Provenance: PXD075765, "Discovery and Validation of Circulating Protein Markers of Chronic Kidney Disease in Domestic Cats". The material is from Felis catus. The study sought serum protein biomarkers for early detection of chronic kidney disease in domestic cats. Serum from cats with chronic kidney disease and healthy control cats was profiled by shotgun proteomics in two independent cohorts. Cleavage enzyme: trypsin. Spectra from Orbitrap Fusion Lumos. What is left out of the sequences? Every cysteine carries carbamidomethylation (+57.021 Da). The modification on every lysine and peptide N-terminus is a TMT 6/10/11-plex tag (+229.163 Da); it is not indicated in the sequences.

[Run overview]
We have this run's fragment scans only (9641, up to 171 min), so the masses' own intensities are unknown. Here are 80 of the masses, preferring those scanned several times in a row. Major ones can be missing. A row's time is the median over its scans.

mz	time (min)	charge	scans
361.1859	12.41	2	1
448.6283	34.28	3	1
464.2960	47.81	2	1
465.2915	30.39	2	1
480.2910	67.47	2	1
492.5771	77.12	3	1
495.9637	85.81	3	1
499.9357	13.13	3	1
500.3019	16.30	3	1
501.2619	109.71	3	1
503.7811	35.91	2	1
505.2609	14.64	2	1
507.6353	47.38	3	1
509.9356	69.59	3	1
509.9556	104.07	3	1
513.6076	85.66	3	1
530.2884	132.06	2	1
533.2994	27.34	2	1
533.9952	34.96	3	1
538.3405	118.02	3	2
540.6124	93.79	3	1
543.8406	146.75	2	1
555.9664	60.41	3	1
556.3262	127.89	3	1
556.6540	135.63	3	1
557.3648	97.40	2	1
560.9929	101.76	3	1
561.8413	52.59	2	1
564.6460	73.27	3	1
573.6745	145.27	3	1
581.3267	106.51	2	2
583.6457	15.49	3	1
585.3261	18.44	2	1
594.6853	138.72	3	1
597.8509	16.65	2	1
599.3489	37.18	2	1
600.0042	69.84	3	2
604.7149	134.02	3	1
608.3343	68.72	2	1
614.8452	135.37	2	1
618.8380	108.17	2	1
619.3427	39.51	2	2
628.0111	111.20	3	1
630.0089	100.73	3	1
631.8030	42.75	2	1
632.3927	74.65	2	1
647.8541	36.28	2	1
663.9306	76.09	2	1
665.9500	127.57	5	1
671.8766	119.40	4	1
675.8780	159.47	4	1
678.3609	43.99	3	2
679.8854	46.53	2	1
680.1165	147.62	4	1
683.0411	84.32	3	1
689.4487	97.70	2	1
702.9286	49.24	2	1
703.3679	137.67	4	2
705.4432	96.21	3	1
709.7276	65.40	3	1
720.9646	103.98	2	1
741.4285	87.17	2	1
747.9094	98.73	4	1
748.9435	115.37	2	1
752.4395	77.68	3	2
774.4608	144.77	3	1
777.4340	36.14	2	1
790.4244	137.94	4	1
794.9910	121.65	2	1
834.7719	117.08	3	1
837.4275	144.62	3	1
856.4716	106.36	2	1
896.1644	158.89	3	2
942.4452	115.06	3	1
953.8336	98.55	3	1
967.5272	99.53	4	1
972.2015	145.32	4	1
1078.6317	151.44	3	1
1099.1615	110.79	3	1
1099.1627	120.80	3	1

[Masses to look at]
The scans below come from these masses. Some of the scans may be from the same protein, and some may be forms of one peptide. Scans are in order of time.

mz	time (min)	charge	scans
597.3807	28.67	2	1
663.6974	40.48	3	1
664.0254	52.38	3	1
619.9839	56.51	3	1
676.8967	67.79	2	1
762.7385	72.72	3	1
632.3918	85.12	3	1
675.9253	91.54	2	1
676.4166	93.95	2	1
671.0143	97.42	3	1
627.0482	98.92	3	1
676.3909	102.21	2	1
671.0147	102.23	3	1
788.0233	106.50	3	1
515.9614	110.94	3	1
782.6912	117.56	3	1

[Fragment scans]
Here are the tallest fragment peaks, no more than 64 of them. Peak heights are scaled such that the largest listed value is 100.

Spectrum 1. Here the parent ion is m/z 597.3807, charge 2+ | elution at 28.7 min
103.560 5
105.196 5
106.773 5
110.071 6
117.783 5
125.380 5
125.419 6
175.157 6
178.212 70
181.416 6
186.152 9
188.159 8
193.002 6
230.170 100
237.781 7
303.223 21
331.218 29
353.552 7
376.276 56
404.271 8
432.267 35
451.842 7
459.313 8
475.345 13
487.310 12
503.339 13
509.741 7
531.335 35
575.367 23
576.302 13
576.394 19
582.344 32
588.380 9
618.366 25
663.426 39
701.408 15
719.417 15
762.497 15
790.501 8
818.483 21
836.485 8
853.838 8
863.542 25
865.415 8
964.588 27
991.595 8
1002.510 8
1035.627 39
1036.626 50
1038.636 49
Top candidate: TTVSTVK
How sure: 0.99
Other contenders: none close
Protein: Glutathione peroxidase (GPX3, A0ABI7YDU6)
Interpreted peaks: {"230.170": "cleaved tag", "303.223": "a(1)", "331.218": "b(1)", "376.276": "y(1)", "404.271": "a(2)", "432.267": "b(2)", "475.345": "y(2)", "503.339": "a(3)", "531.335": "b(3)", "576.394": "y(3)", "588.380": "precursor-H2O^2", "618.366": "b(4)", "663.426": "y(4)", "701.408": "b(5)-H2O", "719.417": "b(5)", "762.497": "y(5)", "818.483": "b(6)", "863.542": "y(6)"}

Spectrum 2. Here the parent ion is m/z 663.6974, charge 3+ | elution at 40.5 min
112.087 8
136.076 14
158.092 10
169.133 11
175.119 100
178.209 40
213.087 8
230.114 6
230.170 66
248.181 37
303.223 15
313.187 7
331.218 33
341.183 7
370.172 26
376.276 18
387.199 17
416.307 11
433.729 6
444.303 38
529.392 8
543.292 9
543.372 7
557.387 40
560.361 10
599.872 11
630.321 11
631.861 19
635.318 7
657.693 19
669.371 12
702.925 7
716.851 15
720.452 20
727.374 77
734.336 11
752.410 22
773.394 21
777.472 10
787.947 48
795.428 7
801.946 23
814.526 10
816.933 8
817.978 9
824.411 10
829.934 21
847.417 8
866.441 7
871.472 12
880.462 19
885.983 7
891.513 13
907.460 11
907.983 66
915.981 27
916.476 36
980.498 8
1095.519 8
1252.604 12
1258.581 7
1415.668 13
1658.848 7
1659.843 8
Top candidate: TIIYSNANRPSGVPDR
How sure: 0.99
Other contenders: none close
Protein: Ig lambda variable (A0A291NH85)
Interpreted peaks: {"112.087": "R-NH3 immonium", "136.076": "Y immonium", "158.092": "y(1)-NH3", "175.119": "y(1)", "213.087": "int(PD)", "230.170": "cleaved tag", "303.223": "a(1)", "331.218": "b(1)", "341.183": "int(PSGV)", "370.172": "y(3)-NH3", "387.199": "y(3)", "416.307": "a(2)", "433.729": "y(8)-NH3^2", "444.303": "b(2)", "529.392": "a(3)", "543.292": "y(5)", "557.387": "b(3)", "630.321": "y(6)", "631.861": "b(9)^2", "635.318": "y(12)^2", "657.693": "precursor-H2O^3", "716.851": "y(13)^2", "720.452": "b(4)", "727.374": "y(7)", "752.410": "b(12)^2", "773.394": "y(14)^2", "801.946": "b(13)^2", "829.934": "y(15)^2", "866.441": "y(8)-NH3", "907.983": "b(15)^2", "980.498": "y(9)-NH3", "1252.604": "y(12)-NH3", "1415.668": "y(13)-NH3"}

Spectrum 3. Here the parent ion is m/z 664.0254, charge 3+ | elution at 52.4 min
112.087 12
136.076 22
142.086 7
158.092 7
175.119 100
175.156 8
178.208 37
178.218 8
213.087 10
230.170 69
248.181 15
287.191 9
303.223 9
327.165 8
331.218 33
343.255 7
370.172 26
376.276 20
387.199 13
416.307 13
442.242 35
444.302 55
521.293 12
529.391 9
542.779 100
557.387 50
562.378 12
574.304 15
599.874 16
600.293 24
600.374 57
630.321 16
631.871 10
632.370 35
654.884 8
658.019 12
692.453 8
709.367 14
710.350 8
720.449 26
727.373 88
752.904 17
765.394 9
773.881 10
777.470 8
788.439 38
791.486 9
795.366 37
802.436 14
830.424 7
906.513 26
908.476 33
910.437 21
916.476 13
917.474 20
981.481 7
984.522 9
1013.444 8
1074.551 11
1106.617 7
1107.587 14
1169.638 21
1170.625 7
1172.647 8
Compared with scan 2, this peptide measures about 0.98 Da heavier. Recurring here: that scan's b(1), b(2), b(3), b(4), y(1), y(3), y(6) and y(7). Shifted by that mass, divided by the ion's charge: scan 2's b(12)^2 to 752.904, b(13)^2 to 802.436, b(15)^2 to 908.476, y(14)^2 to 773.881, y(15)^2 to 830.424.
Top candidate: TIIYSNAN[Deamidated]RPSGVPDR
How sure: 0.98
Other contenders: none close
Protein: Ig lambda variable (A0A291NH85)
Interpreted peaks: {"112.087": "R-NH3 immonium", "136.076": "Y immonium", "158.092": "y(1)-NH3", "175.119": "y(1)", "213.087": "int(PD)", "230.170": "cleaved tag", "303.223": "a(1)", "331.218": "b(1)", "370.172": "y(3)-NH3", "387.199": "y(3)", "416.307": "a(2)", "442.242": "y(8)^2", "444.302": "b(2)", "529.391": "a(3)", "557.387": "b(3)", "630.321": "y(6)", "658.019": "precursor-H2O^3", "692.453": "a(4)", "709.367": "y(7)-H2O", "710.350": "y(7)-NH3", "720.449": "b(4)", "727.373": "y(7)", "752.904": "b(12)^2", "773.881": "y(14)^2", "802.436": "b(13)^2", "830.424": "y(15)^2", "908.476": "b(15)^2", "981.481": "y(9)-NH3", "1107.587": "b(8)"}

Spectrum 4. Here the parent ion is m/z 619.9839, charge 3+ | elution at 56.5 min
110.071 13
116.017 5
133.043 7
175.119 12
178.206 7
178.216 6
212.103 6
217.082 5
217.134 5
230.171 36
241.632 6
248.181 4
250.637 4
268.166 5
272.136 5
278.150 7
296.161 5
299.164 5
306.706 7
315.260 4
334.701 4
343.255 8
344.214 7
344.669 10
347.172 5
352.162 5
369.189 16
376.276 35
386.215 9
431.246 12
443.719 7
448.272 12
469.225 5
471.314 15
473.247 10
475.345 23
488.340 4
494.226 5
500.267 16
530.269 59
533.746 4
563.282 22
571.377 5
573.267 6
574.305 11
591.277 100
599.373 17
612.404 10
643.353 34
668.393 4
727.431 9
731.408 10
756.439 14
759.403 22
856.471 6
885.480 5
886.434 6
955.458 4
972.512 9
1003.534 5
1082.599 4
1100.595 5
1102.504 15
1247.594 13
Top candidate: NSCPPTSELLGSPNR
How sure: 0.99
Other contenders: none close
Protein: Glutathione peroxidase (GPX3, A0ABI7YDU6)
Interpreted peaks: {"133.043": "C(cam) immonium", "175.119": "y(1)", "212.103": "int(PN)", "217.082": "int(SE)", "230.171": "cleaved tag", "272.136": "y(2)-NH3", "278.150": "int(PPT-H2O)", "296.161": "int(PPT)", "344.214": "b(1)", "369.189": "y(3)-NH3", "386.215": "y(3)", "431.246": "b(2)", "473.247": "y(4)", "530.269": "y(5)", "563.282": "a(3)", "573.267": "b(3)-H2O", "591.277": "b(3)", "643.353": "y(6)", "756.439": "y(7)", "885.480": "y(8)", "886.434": "b(6)", "955.458": "b(7)-H2O", "972.512": "y(9)", "1102.504": "b(8)"}

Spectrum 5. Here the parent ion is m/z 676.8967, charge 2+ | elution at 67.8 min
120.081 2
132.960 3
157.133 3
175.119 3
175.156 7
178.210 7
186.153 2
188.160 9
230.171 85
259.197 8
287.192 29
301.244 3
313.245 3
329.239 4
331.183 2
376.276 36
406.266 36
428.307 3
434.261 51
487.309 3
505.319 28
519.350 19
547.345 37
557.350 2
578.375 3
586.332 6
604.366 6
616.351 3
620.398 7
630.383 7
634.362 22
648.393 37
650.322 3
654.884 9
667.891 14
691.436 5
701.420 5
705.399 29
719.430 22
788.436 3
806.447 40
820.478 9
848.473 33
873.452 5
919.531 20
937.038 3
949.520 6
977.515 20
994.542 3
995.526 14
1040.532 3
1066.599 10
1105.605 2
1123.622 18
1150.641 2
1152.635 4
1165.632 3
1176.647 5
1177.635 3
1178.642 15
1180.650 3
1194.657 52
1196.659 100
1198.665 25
Top candidate: GFLTAEEK
How sure: 0.99
Other contenders: none close
Protein: Hemoglobin subunit beta-A/B (HBB, P07412) (or a close relative)
Interpreted peaks: {"120.081": "F immonium", "230.171": "cleaved tag", "259.197": "a(1)", "287.192": "b(1)", "376.276": "y(1)", "406.266": "a(2)", "434.261": "b(2)", "487.309": "y(2)-H2O", "505.319": "y(2)", "519.350": "a(3)", "547.345": "b(3)", "616.351": "y(3)-H2O", "620.398": "a(4)", "630.383": "b(4)-H2O", "634.362": "y(3)", "648.393": "b(4)", "667.891": "precursor-H2O^2", "691.436": "a(5)", "701.420": "b(5)-H2O", "705.399": "y(4)", "719.430": "b(5)", "788.436": "y(5)-H2O", "806.447": "y(5)", "820.478": "a(6)", "848.473": "b(6)", "919.531": "y(6)", "949.520": "a(7)", "977.515": "b(7)", "1066.599": "y(7)"}

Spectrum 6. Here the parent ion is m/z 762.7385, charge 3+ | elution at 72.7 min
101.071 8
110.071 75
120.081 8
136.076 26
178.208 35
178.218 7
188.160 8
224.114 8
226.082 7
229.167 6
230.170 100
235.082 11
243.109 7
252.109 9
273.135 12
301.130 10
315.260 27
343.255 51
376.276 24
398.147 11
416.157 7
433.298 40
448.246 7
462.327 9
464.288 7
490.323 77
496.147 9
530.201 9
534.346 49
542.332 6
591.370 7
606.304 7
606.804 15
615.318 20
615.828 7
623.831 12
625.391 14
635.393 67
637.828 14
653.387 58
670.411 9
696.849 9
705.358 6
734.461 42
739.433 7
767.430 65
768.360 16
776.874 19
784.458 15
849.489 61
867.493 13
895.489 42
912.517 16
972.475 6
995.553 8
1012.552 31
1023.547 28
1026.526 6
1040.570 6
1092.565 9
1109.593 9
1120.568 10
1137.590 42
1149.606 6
Top candidate: IFYNQQNHYDVTTGK
How sure: 0.99
Other contenders: none close
Protein: C1q domain-containing protein (ADIPOQ, A0ABI7ZDP2)
Interpreted peaks: {"101.071": "Q immonium", "110.071": "H immonium", "120.081": "F immonium", "136.076": "Y immonium", "224.114": "int(NH-CO)", "230.170": "cleaved tag", "243.109": "int(NQ)", "252.109": "int(NH)", "273.135": "int(HY-CO)", "301.130": "int(HY)", "315.260": "a(1)", "343.255": "b(1)", "376.276": "y(1)", "416.157": "int(HYD)", "433.298": "y(2)", "462.327": "a(2)", "490.323": "b(2)", "530.201": "int(NHYD)", "534.346": "y(3)", "625.391": "a(3)", "635.393": "y(4)", "637.828": "b(8)^2", "653.387": "b(3)", "734.461": "y(5)", "739.433": "a(4)", "767.430": "b(4)", "768.360": "b(10)-NH3^2", "776.874": "b(10)^2", "849.489": "y(6)", "867.493": "a(5)", "895.489": "b(5)", "972.475": "y(14)^2", "995.553": "a(6)", "1012.552": "y(7)", "1023.547": "b(6)", "1109.593": "a(7)", "1120.568": "b(7)-NH3", "1137.590": "b(7)", "1149.606": "y(8)"}

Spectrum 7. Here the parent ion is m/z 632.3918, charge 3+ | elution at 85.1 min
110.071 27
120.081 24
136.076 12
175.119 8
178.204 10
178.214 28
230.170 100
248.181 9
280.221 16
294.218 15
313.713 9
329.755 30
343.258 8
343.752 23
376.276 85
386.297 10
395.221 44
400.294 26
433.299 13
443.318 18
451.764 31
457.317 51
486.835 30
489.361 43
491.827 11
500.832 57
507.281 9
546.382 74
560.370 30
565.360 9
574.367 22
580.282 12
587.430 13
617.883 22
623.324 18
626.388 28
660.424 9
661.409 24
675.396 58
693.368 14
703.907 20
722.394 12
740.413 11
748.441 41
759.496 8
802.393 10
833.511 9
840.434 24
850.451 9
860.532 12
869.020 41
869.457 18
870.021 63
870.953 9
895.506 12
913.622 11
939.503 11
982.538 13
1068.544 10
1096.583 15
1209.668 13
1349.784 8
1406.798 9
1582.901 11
Top candidate: KVLNSFSDGLK
How sure: 0.99
Other contenders: none close
Protein: Hemoglobin subunit beta-A/B (HBB, P07412) (or a close relative)
Interpreted peaks: {"120.081": "F immonium", "230.170": "cleaved tag", "294.218": "b(1)^2", "343.752": "b(2)^2", "376.276": "y(1)", "400.294": "b(3)^2", "457.317": "b(4)^2", "489.361": "y(2)", "491.827": "b(5)-H2O^2", "500.832": "b(5)^2", "546.382": "y(3)", "565.360": "b(6)-H2O^2", "574.367": "b(6)^2", "587.430": "b(1)", "617.883": "b(7)^2", "626.388": "precursor-H2O^3", "661.409": "y(4)", "675.396": "b(8)^2", "703.907": "b(9)^2", "748.441": "y(5)", "895.506": "y(6)", "913.622": "b(4)", "982.538": "y(7)", "1096.583": "y(8)", "1209.668": "y(9)", "1349.784": "b(8)", "1406.798": "b(9)"}

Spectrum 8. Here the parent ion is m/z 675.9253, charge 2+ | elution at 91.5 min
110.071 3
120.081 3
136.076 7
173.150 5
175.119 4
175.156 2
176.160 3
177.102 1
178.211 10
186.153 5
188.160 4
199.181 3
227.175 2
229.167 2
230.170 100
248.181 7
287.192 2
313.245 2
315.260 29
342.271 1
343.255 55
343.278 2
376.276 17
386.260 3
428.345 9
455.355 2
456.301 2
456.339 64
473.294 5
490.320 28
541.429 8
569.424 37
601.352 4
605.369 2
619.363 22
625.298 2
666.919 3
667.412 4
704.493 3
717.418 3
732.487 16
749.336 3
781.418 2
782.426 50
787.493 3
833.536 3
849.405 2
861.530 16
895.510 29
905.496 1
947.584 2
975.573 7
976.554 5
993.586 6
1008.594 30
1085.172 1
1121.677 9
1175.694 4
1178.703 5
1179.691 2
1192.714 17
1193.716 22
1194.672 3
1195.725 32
Top candidate: LLIYENK
How sure: 0.99
Other contenders: none close
Protein: Ig lambda variable (A0A291NHA6)
Interpreted peaks: {"136.076": "Y immonium", "199.181": "int(LI-CO)", "227.175": "int(LI)", "230.170": "cleaved tag", "315.260": "a(1)", "343.255": "b(1)", "376.276": "y(1)", "428.345": "a(2)", "456.339": "b(2)", "473.294": "y(2)-NH3", "490.320": "y(2)", "541.429": "a(3)", "569.424": "b(3)", "601.352": "y(3)-H2O", "619.363": "y(3)", "666.919": "precursor-H2O^2", "667.412": "precursor-NH3^2", "704.493": "a(4)", "732.487": "b(4)", "782.426": "y(4)", "833.536": "a(5)", "861.530": "b(5)", "895.510": "y(5)", "947.584": "a(6)", "975.573": "b(6)", "1008.594": "y(6)"}

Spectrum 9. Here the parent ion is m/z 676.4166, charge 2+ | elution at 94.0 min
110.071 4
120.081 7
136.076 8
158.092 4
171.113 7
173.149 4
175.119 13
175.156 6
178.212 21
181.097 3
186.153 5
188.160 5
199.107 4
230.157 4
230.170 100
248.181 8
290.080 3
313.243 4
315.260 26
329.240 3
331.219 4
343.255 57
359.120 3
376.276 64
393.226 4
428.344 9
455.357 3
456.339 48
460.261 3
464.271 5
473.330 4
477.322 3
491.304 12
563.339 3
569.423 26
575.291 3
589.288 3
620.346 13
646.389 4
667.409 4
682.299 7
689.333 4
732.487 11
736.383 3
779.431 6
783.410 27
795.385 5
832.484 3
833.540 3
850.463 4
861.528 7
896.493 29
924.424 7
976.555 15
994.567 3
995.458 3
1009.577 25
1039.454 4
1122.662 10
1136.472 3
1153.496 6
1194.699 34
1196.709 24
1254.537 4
Relative to scan 8, the neutral mass is about 0.98 Da heavier. Recurring here: scan 8's b(1), b(2), b(3), b(4), b(5) and y(1). Moved by the same mass: that scan's b(6) to 976.555, y(2) to 491.304, y(3) to 620.346, y(4) to 783.410, y(5) to 896.493.
Top candidate: LLIYEN[Deamidated]K
How sure: 0.99
Other contenders: none close
Protein: Ig lambda variable (A0A291NHA6)
Interpreted peaks: {"136.076": "Y immonium", "230.170": "cleaved tag", "315.260": "a(1)", "343.255": "b(1)", "376.276": "y(1)", "428.344": "a(2)", "456.339": "b(2)", "491.304": "y(2)", "569.423": "b(3)", "620.346": "y(3)", "667.409": "precursor-H2O^2", "732.487": "b(4)", "783.410": "y(4)", "833.540": "a(5)", "861.528": "b(5)", "896.493": "y(5)", "976.555": "b(6)", "1009.577": "y(6)"}

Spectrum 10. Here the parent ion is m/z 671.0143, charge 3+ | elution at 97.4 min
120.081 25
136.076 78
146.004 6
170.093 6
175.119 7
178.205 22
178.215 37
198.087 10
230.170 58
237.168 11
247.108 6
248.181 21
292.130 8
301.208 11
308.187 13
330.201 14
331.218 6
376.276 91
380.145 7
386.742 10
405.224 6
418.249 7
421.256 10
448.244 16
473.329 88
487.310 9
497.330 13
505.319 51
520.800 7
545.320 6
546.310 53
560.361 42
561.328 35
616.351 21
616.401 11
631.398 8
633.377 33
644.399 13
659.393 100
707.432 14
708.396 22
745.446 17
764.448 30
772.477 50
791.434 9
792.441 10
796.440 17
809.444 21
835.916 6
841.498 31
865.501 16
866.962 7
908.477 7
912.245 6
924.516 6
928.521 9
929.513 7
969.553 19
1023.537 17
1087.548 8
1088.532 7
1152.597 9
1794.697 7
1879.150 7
Top candidate: AM[Oxidation]LFTYDQYQEK
How sure: 0.99
Other contenders: none close
Protein: C1q domain-containing protein (ADIPOQ, A0ABI7ZDP2)
Interpreted peaks: {"120.081": "F immonium", "136.076": "Y immonium", "230.170": "cleaved tag", "301.208": "b(1)", "308.187": "y(3)-H2O^2", "376.276": "y(1)", "380.145": "int(TYD)", "448.244": "b(2)", "487.310": "y(2)-H2O", "497.330": "b(3)-CH4SO", "505.319": "y(2)", "561.328": "b(3)", "616.351": "y(3)-NH3", "633.377": "y(3)", "644.399": "b(4)-CH4SO", "708.396": "b(4)", "745.446": "b(5)-CH4SO", "791.434": "b(5)-H2O", "796.440": "y(4)", "809.444": "b(5)", "1023.537": "b(7)-CH4SO"}

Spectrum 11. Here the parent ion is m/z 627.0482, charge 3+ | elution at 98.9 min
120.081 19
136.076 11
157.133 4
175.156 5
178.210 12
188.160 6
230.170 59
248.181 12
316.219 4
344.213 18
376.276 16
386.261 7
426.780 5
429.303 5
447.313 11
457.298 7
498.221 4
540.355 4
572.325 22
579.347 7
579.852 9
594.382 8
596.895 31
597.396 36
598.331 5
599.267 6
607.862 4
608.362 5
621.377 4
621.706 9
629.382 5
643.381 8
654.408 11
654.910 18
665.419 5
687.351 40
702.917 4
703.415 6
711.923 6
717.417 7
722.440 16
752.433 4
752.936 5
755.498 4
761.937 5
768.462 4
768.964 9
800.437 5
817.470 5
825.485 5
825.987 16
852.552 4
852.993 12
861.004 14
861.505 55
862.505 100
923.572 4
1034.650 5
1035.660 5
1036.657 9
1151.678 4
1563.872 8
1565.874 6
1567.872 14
Top candidate: NIDDLKGAFAK
How sure: 0.99
Other contenders: none close
Protein: Hemoglobin subunit beta-A/B (HBB, P07412) (or a close relative)
Interpreted peaks: {"120.081": "F immonium", "230.170": "cleaved tag", "316.219": "a(1)", "344.213": "b(1)", "376.276": "y(1)", "429.303": "a(2)", "447.313": "y(2)", "457.298": "b(2)", "540.355": "y(6)^2", "572.325": "b(3)", "579.347": "b(6)^2", "579.852": "b(6)^2+i", "594.382": "y(3)", "596.895": "y(7)^2", "597.396": "y(7)^2+i", "607.862": "b(7)^2", "608.362": "b(7)^2+i", "621.377": "precursor-NH3^3", "621.706": "precursor-NH3^3+i", "643.381": "b(8)^2", "654.408": "y(8)^2", "665.419": "y(4)", "687.351": "b(4)", "702.917": "y(9)-H2O^2", "703.415": "y(9)-NH3^2", "711.923": "y(9)^2", "722.440": "y(5)", "752.433": "b(10)^2", "752.936": "b(10)^2+i", "768.462": "y(10)^2", "800.437": "b(5)"}

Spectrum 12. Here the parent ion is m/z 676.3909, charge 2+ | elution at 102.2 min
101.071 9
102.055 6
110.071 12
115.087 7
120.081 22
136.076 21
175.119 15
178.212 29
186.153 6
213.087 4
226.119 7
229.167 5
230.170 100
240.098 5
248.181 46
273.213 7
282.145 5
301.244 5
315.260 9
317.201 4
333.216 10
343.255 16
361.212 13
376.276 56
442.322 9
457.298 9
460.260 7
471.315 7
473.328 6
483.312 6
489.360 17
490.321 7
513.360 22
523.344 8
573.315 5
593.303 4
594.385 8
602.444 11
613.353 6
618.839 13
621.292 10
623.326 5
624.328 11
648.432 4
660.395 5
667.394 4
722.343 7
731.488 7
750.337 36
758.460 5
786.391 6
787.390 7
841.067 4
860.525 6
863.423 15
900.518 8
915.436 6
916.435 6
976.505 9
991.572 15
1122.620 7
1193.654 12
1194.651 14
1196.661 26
Top candidate: MMEEILK
How sure: 0.99
Other contenders: none close
Protein: Fibrinogen C-terminal domain-containing protein (FGG, A0ABI7YZQ5)
Interpreted peaks: {"102.055": "E immonium", "230.170": "cleaved tag", "333.216": "a(1)", "361.212": "b(1)", "376.276": "y(1)", "489.360": "y(2)", "593.303": "a(3)", "602.444": "y(3)", "621.292": "b(3)", "722.343": "a(4)", "731.488": "y(4)", "750.337": "b(4)", "860.525": "y(5)", "863.423": "b(5)", "976.505": "b(6)", "991.572": "y(6)"}
Likely interfering peptide: TEYYEEQMQAFK (3+), giving b(2) 460.260, y(2) 523.344, y(3) 594.385, b(3) 623.326, b(4) 786.391, b(5) 915.436

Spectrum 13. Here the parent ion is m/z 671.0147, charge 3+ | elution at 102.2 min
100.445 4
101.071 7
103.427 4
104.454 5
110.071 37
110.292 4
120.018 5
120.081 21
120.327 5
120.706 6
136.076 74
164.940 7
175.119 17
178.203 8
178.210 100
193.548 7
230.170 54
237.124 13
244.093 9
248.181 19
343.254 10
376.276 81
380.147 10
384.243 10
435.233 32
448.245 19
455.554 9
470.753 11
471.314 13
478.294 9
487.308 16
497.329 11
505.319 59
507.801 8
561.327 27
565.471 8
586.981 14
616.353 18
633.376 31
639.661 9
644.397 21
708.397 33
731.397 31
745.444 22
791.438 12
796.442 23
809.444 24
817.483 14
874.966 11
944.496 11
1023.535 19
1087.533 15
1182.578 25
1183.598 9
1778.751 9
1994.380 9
Same precursor as scan 10, but 5 min later. Recurring here: scan 10's b(2), b(3), b(4), b(5), y(1), y(2), y(3) and y(4).
Top candidate: AM[Oxidation]LFTYDQYQEK
How sure: 0.99
Other contenders: none close
Protein: C1q domain-containing protein (ADIPOQ, A0ABI7ZDP2)
Interpreted peaks: {"101.071": "Q immonium", "120.081": "F immonium", "136.076": "Y immonium", "230.170": "cleaved tag", "244.093": "int(DQ)", "376.276": "y(1)", "380.147": "int(TYD)", "384.243": "b(2)-CH4SO", "448.245": "b(2)", "487.308": "y(2)-H2O", "497.329": "b(3)-CH4SO", "505.319": "y(2)", "561.327": "b(3)", "616.353": "y(3)-NH3", "633.376": "y(3)", "644.397": "b(4)-CH4SO", "708.397": "b(4)", "745.444": "b(5)-CH4SO", "791.438": "b(5)-H2O", "796.442": "y(4)", "809.444": "b(5)", "1023.535": "b(7)-CH4SO", "1087.533": "b(7)"}

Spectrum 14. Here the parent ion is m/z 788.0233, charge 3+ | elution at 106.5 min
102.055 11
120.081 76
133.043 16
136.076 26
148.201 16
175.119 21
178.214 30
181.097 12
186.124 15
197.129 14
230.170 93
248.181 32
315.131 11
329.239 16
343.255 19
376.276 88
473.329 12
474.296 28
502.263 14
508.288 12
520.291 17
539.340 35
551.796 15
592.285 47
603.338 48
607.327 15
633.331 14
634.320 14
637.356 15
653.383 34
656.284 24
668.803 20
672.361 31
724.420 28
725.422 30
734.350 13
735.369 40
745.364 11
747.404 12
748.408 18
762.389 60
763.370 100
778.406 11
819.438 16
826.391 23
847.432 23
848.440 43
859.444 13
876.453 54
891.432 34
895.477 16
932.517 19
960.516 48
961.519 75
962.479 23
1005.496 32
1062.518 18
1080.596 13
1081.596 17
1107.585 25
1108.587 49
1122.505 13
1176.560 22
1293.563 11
Top candidate: LMECLEGNCAEGLGM[Oxidation]NYR
How sure: 0.99
Other contenders: none close
Protein: Prothrombin (F2, A0ABI7XSQ2)
Interpreted peaks: {"102.055": "E immonium", "133.043": "C(cam) immonium", "136.076": "Y immonium", "175.119": "y(1)", "230.170": "cleaved tag", "343.255": "b(1)", "474.296": "b(2)", "592.285": "y(5)-CH4SO", "603.338": "b(3)", "656.284": "y(5)", "735.369": "a(4)", "745.364": "b(4)-H2O", "762.389": "y(7)-CH4SO", "763.370": "b(4)", "826.391": "y(7)", "876.453": "b(5)", "891.432": "y(8)-CH4SO", "1005.496": "b(6)", "1062.518": "b(7)", "1122.505": "y(10)-CH4SO", "1176.560": "b(8)", "1293.563": "y(12)-CH4SO"}

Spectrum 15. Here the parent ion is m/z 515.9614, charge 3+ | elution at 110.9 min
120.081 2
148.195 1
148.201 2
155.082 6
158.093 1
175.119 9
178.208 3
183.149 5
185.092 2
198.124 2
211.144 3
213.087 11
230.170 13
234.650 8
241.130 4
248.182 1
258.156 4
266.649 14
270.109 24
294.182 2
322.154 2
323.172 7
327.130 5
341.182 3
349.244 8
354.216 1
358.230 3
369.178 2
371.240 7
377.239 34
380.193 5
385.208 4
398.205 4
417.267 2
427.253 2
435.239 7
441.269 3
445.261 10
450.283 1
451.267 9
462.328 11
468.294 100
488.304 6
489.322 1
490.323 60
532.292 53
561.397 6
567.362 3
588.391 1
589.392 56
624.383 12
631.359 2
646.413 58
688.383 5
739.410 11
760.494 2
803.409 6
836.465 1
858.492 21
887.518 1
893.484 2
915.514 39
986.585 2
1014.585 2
Top candidate: FLVGPDGVPLM[Oxidation]R
How sure: 0.99
Other contenders: none close
Protein: Glutathione peroxidase (GPX3, A0ABI7YDU6)
Interpreted peaks: {"120.081": "F immonium", "155.082": "int(GP)", "158.093": "y(1)-NH3", "175.119": "y(1)", "183.149": "int(PL-CO)", "185.092": "int(PD-CO)", "211.144": "int(PL)", "213.087": "int(PD)", "230.170": "cleaved tag", "234.650": "y(4)-CH4SO^2", "258.156": "y(2)-CH4SO", "266.649": "y(4)^2", "270.109": "int(GPD)", "322.154": "y(2)", "327.130": "int(GPDG)", "349.244": "a(1)", "369.178": "int(VGPD)", "371.240": "y(3)-CH4SO", "377.239": "b(1)", "435.239": "y(3)", "462.328": "a(2)", "468.294": "y(4)-CH4SO", "490.323": "b(2)", "532.292": "y(4)", "561.397": "a(3)", "567.362": "y(5)-CH4SO", "589.392": "b(3)", "624.383": "y(6)-CH4SO", "631.359": "y(5)", "646.413": "b(4)", "688.383": "y(6)", "739.410": "y(7)-CH4SO", "803.409": "y(7)", "836.465": "y(8)-CH4SO", "858.492": "b(6)", "887.518": "a(7)", "893.484": "y(9)-CH4SO", "915.514": "b(7)", "986.585": "a(8)", "1014.585": "b(8)"}

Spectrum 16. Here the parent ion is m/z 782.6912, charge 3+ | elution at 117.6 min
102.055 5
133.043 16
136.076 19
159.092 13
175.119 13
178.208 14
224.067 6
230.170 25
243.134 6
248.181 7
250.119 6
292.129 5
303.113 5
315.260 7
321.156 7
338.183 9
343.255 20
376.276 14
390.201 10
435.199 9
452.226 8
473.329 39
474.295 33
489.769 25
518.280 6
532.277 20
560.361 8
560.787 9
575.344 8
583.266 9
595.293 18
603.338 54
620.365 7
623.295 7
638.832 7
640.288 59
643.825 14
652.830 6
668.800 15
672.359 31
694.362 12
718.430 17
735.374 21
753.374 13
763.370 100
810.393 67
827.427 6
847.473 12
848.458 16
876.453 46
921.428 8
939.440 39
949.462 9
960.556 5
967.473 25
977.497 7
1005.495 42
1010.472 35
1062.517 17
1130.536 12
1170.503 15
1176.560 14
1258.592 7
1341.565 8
Relative to scan 14, the neutral mass is about 16.00 Da lighter. Shared peaks include scan 14's b(2), b(3), b(4), b(5), b(6), b(7), b(8) and y(1). Shifted by that mass: that scan's y(5) to 640.288, y(7) to 810.393.
Top candidate: LMECLEGNCAEGLGMNYR
How sure: 0.99
Other contenders: none close
Protein: Prothrombin (F2, A0ABI7XSQ2)
Interpreted peaks: {"102.055": "E immonium", "133.043": "C(cam) immonium", "136.076": "Y immonium", "175.119": "y(1)", "230.170": "cleaved tag", "243.134": "int(LE)", "303.113": "int(GMN)", "315.260": "a(1)", "321.156": "y(2)-NH3", "338.183": "y(2)", "343.255": "b(1)", "435.199": "y(3)-NH3", "452.226": "y(3)", "474.295": "b(2)", "575.344": "a(3)", "583.266": "y(4)", "603.338": "b(3)", "640.288": "y(5)", "735.374": "a(4)", "753.374": "y(6)", "763.370": "b(4)", "810.393": "y(7)", "848.458": "a(5)", "876.453": "b(5)", "921.428": "y(8)-H2O", "939.440": "y(8)", "977.497": "a(6)", "1005.495": "b(6)", "1010.472": "y(9)", "1062.517": "b(7)", "1170.503": "y(10)", "1176.560": "b(8)", "1341.565": "y(12)"}

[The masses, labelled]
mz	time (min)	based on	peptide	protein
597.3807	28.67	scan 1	TTVSTVK	GPX3
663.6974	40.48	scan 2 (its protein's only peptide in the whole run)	TIIYSNANRPSGVPDR	Ig lambda variable (A0A291NH85) (rests on one peptide)
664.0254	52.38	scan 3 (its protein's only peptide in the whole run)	TIIYSNAN[Deamidated]RPSGVPDR	Ig lambda variable (A0A291NH85) (rests on one peptide)
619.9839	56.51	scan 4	NSCPPTSELLGSPNR	GPX3
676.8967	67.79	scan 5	GFLTAEEK	HBB (or a close relative)
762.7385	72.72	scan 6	IFYNQQNHYDVTTGK	ADIPOQ
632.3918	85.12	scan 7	KVLNSFSDGLK	HBB (or a close relative)
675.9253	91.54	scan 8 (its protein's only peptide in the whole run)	LLIYENK	Ig lambda variable (A0A291NHA6) (rests on one peptide)
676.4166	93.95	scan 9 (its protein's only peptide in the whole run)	LLIYEN[Deamidated]K	Ig lambda variable (A0A291NHA6) (rests on one peptide)
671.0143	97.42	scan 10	AM[Oxidation]LFTYDQYQEK	ADIPOQ
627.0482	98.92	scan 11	NIDDLKGAFAK	HBB (or a close relative)
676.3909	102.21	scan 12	MMEEILK	FGG
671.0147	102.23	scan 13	AM[Oxidation]LFTYDQYQEK	ADIPOQ
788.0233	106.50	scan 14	LMECLEGNCAEGLGM[Oxidation]NYR	Prothrombin (A0ABI7XSQ2)
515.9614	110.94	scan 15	FLVGPDGVPLM[Oxidation]R	GPX3
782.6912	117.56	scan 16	LMECLEGNCAEGLGMNYR	Prothrombin (A0ABI7XSQ2)

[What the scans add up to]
- Scans 1, 4 and 15: 3 peptides of Glutathione peroxidase (GPX3, A0ABI7YDU6). These scans cover residues 153-167, 185-196 and 201-207 of its 225 residues.
- Scans 5, 7 and 11: 3 peptides of Hemoglobin subunit beta-A/B (HBB, P07412). These scans cover residues 1-8 and 66-87 of its 146 residues.
- Scans 6, 10 and 13: 2 peptides of C1q domain-containing protein (ADIPOQ, A0ABI7ZDP2). These scans cover residues 217-231 and 263-274 of its 326 residues.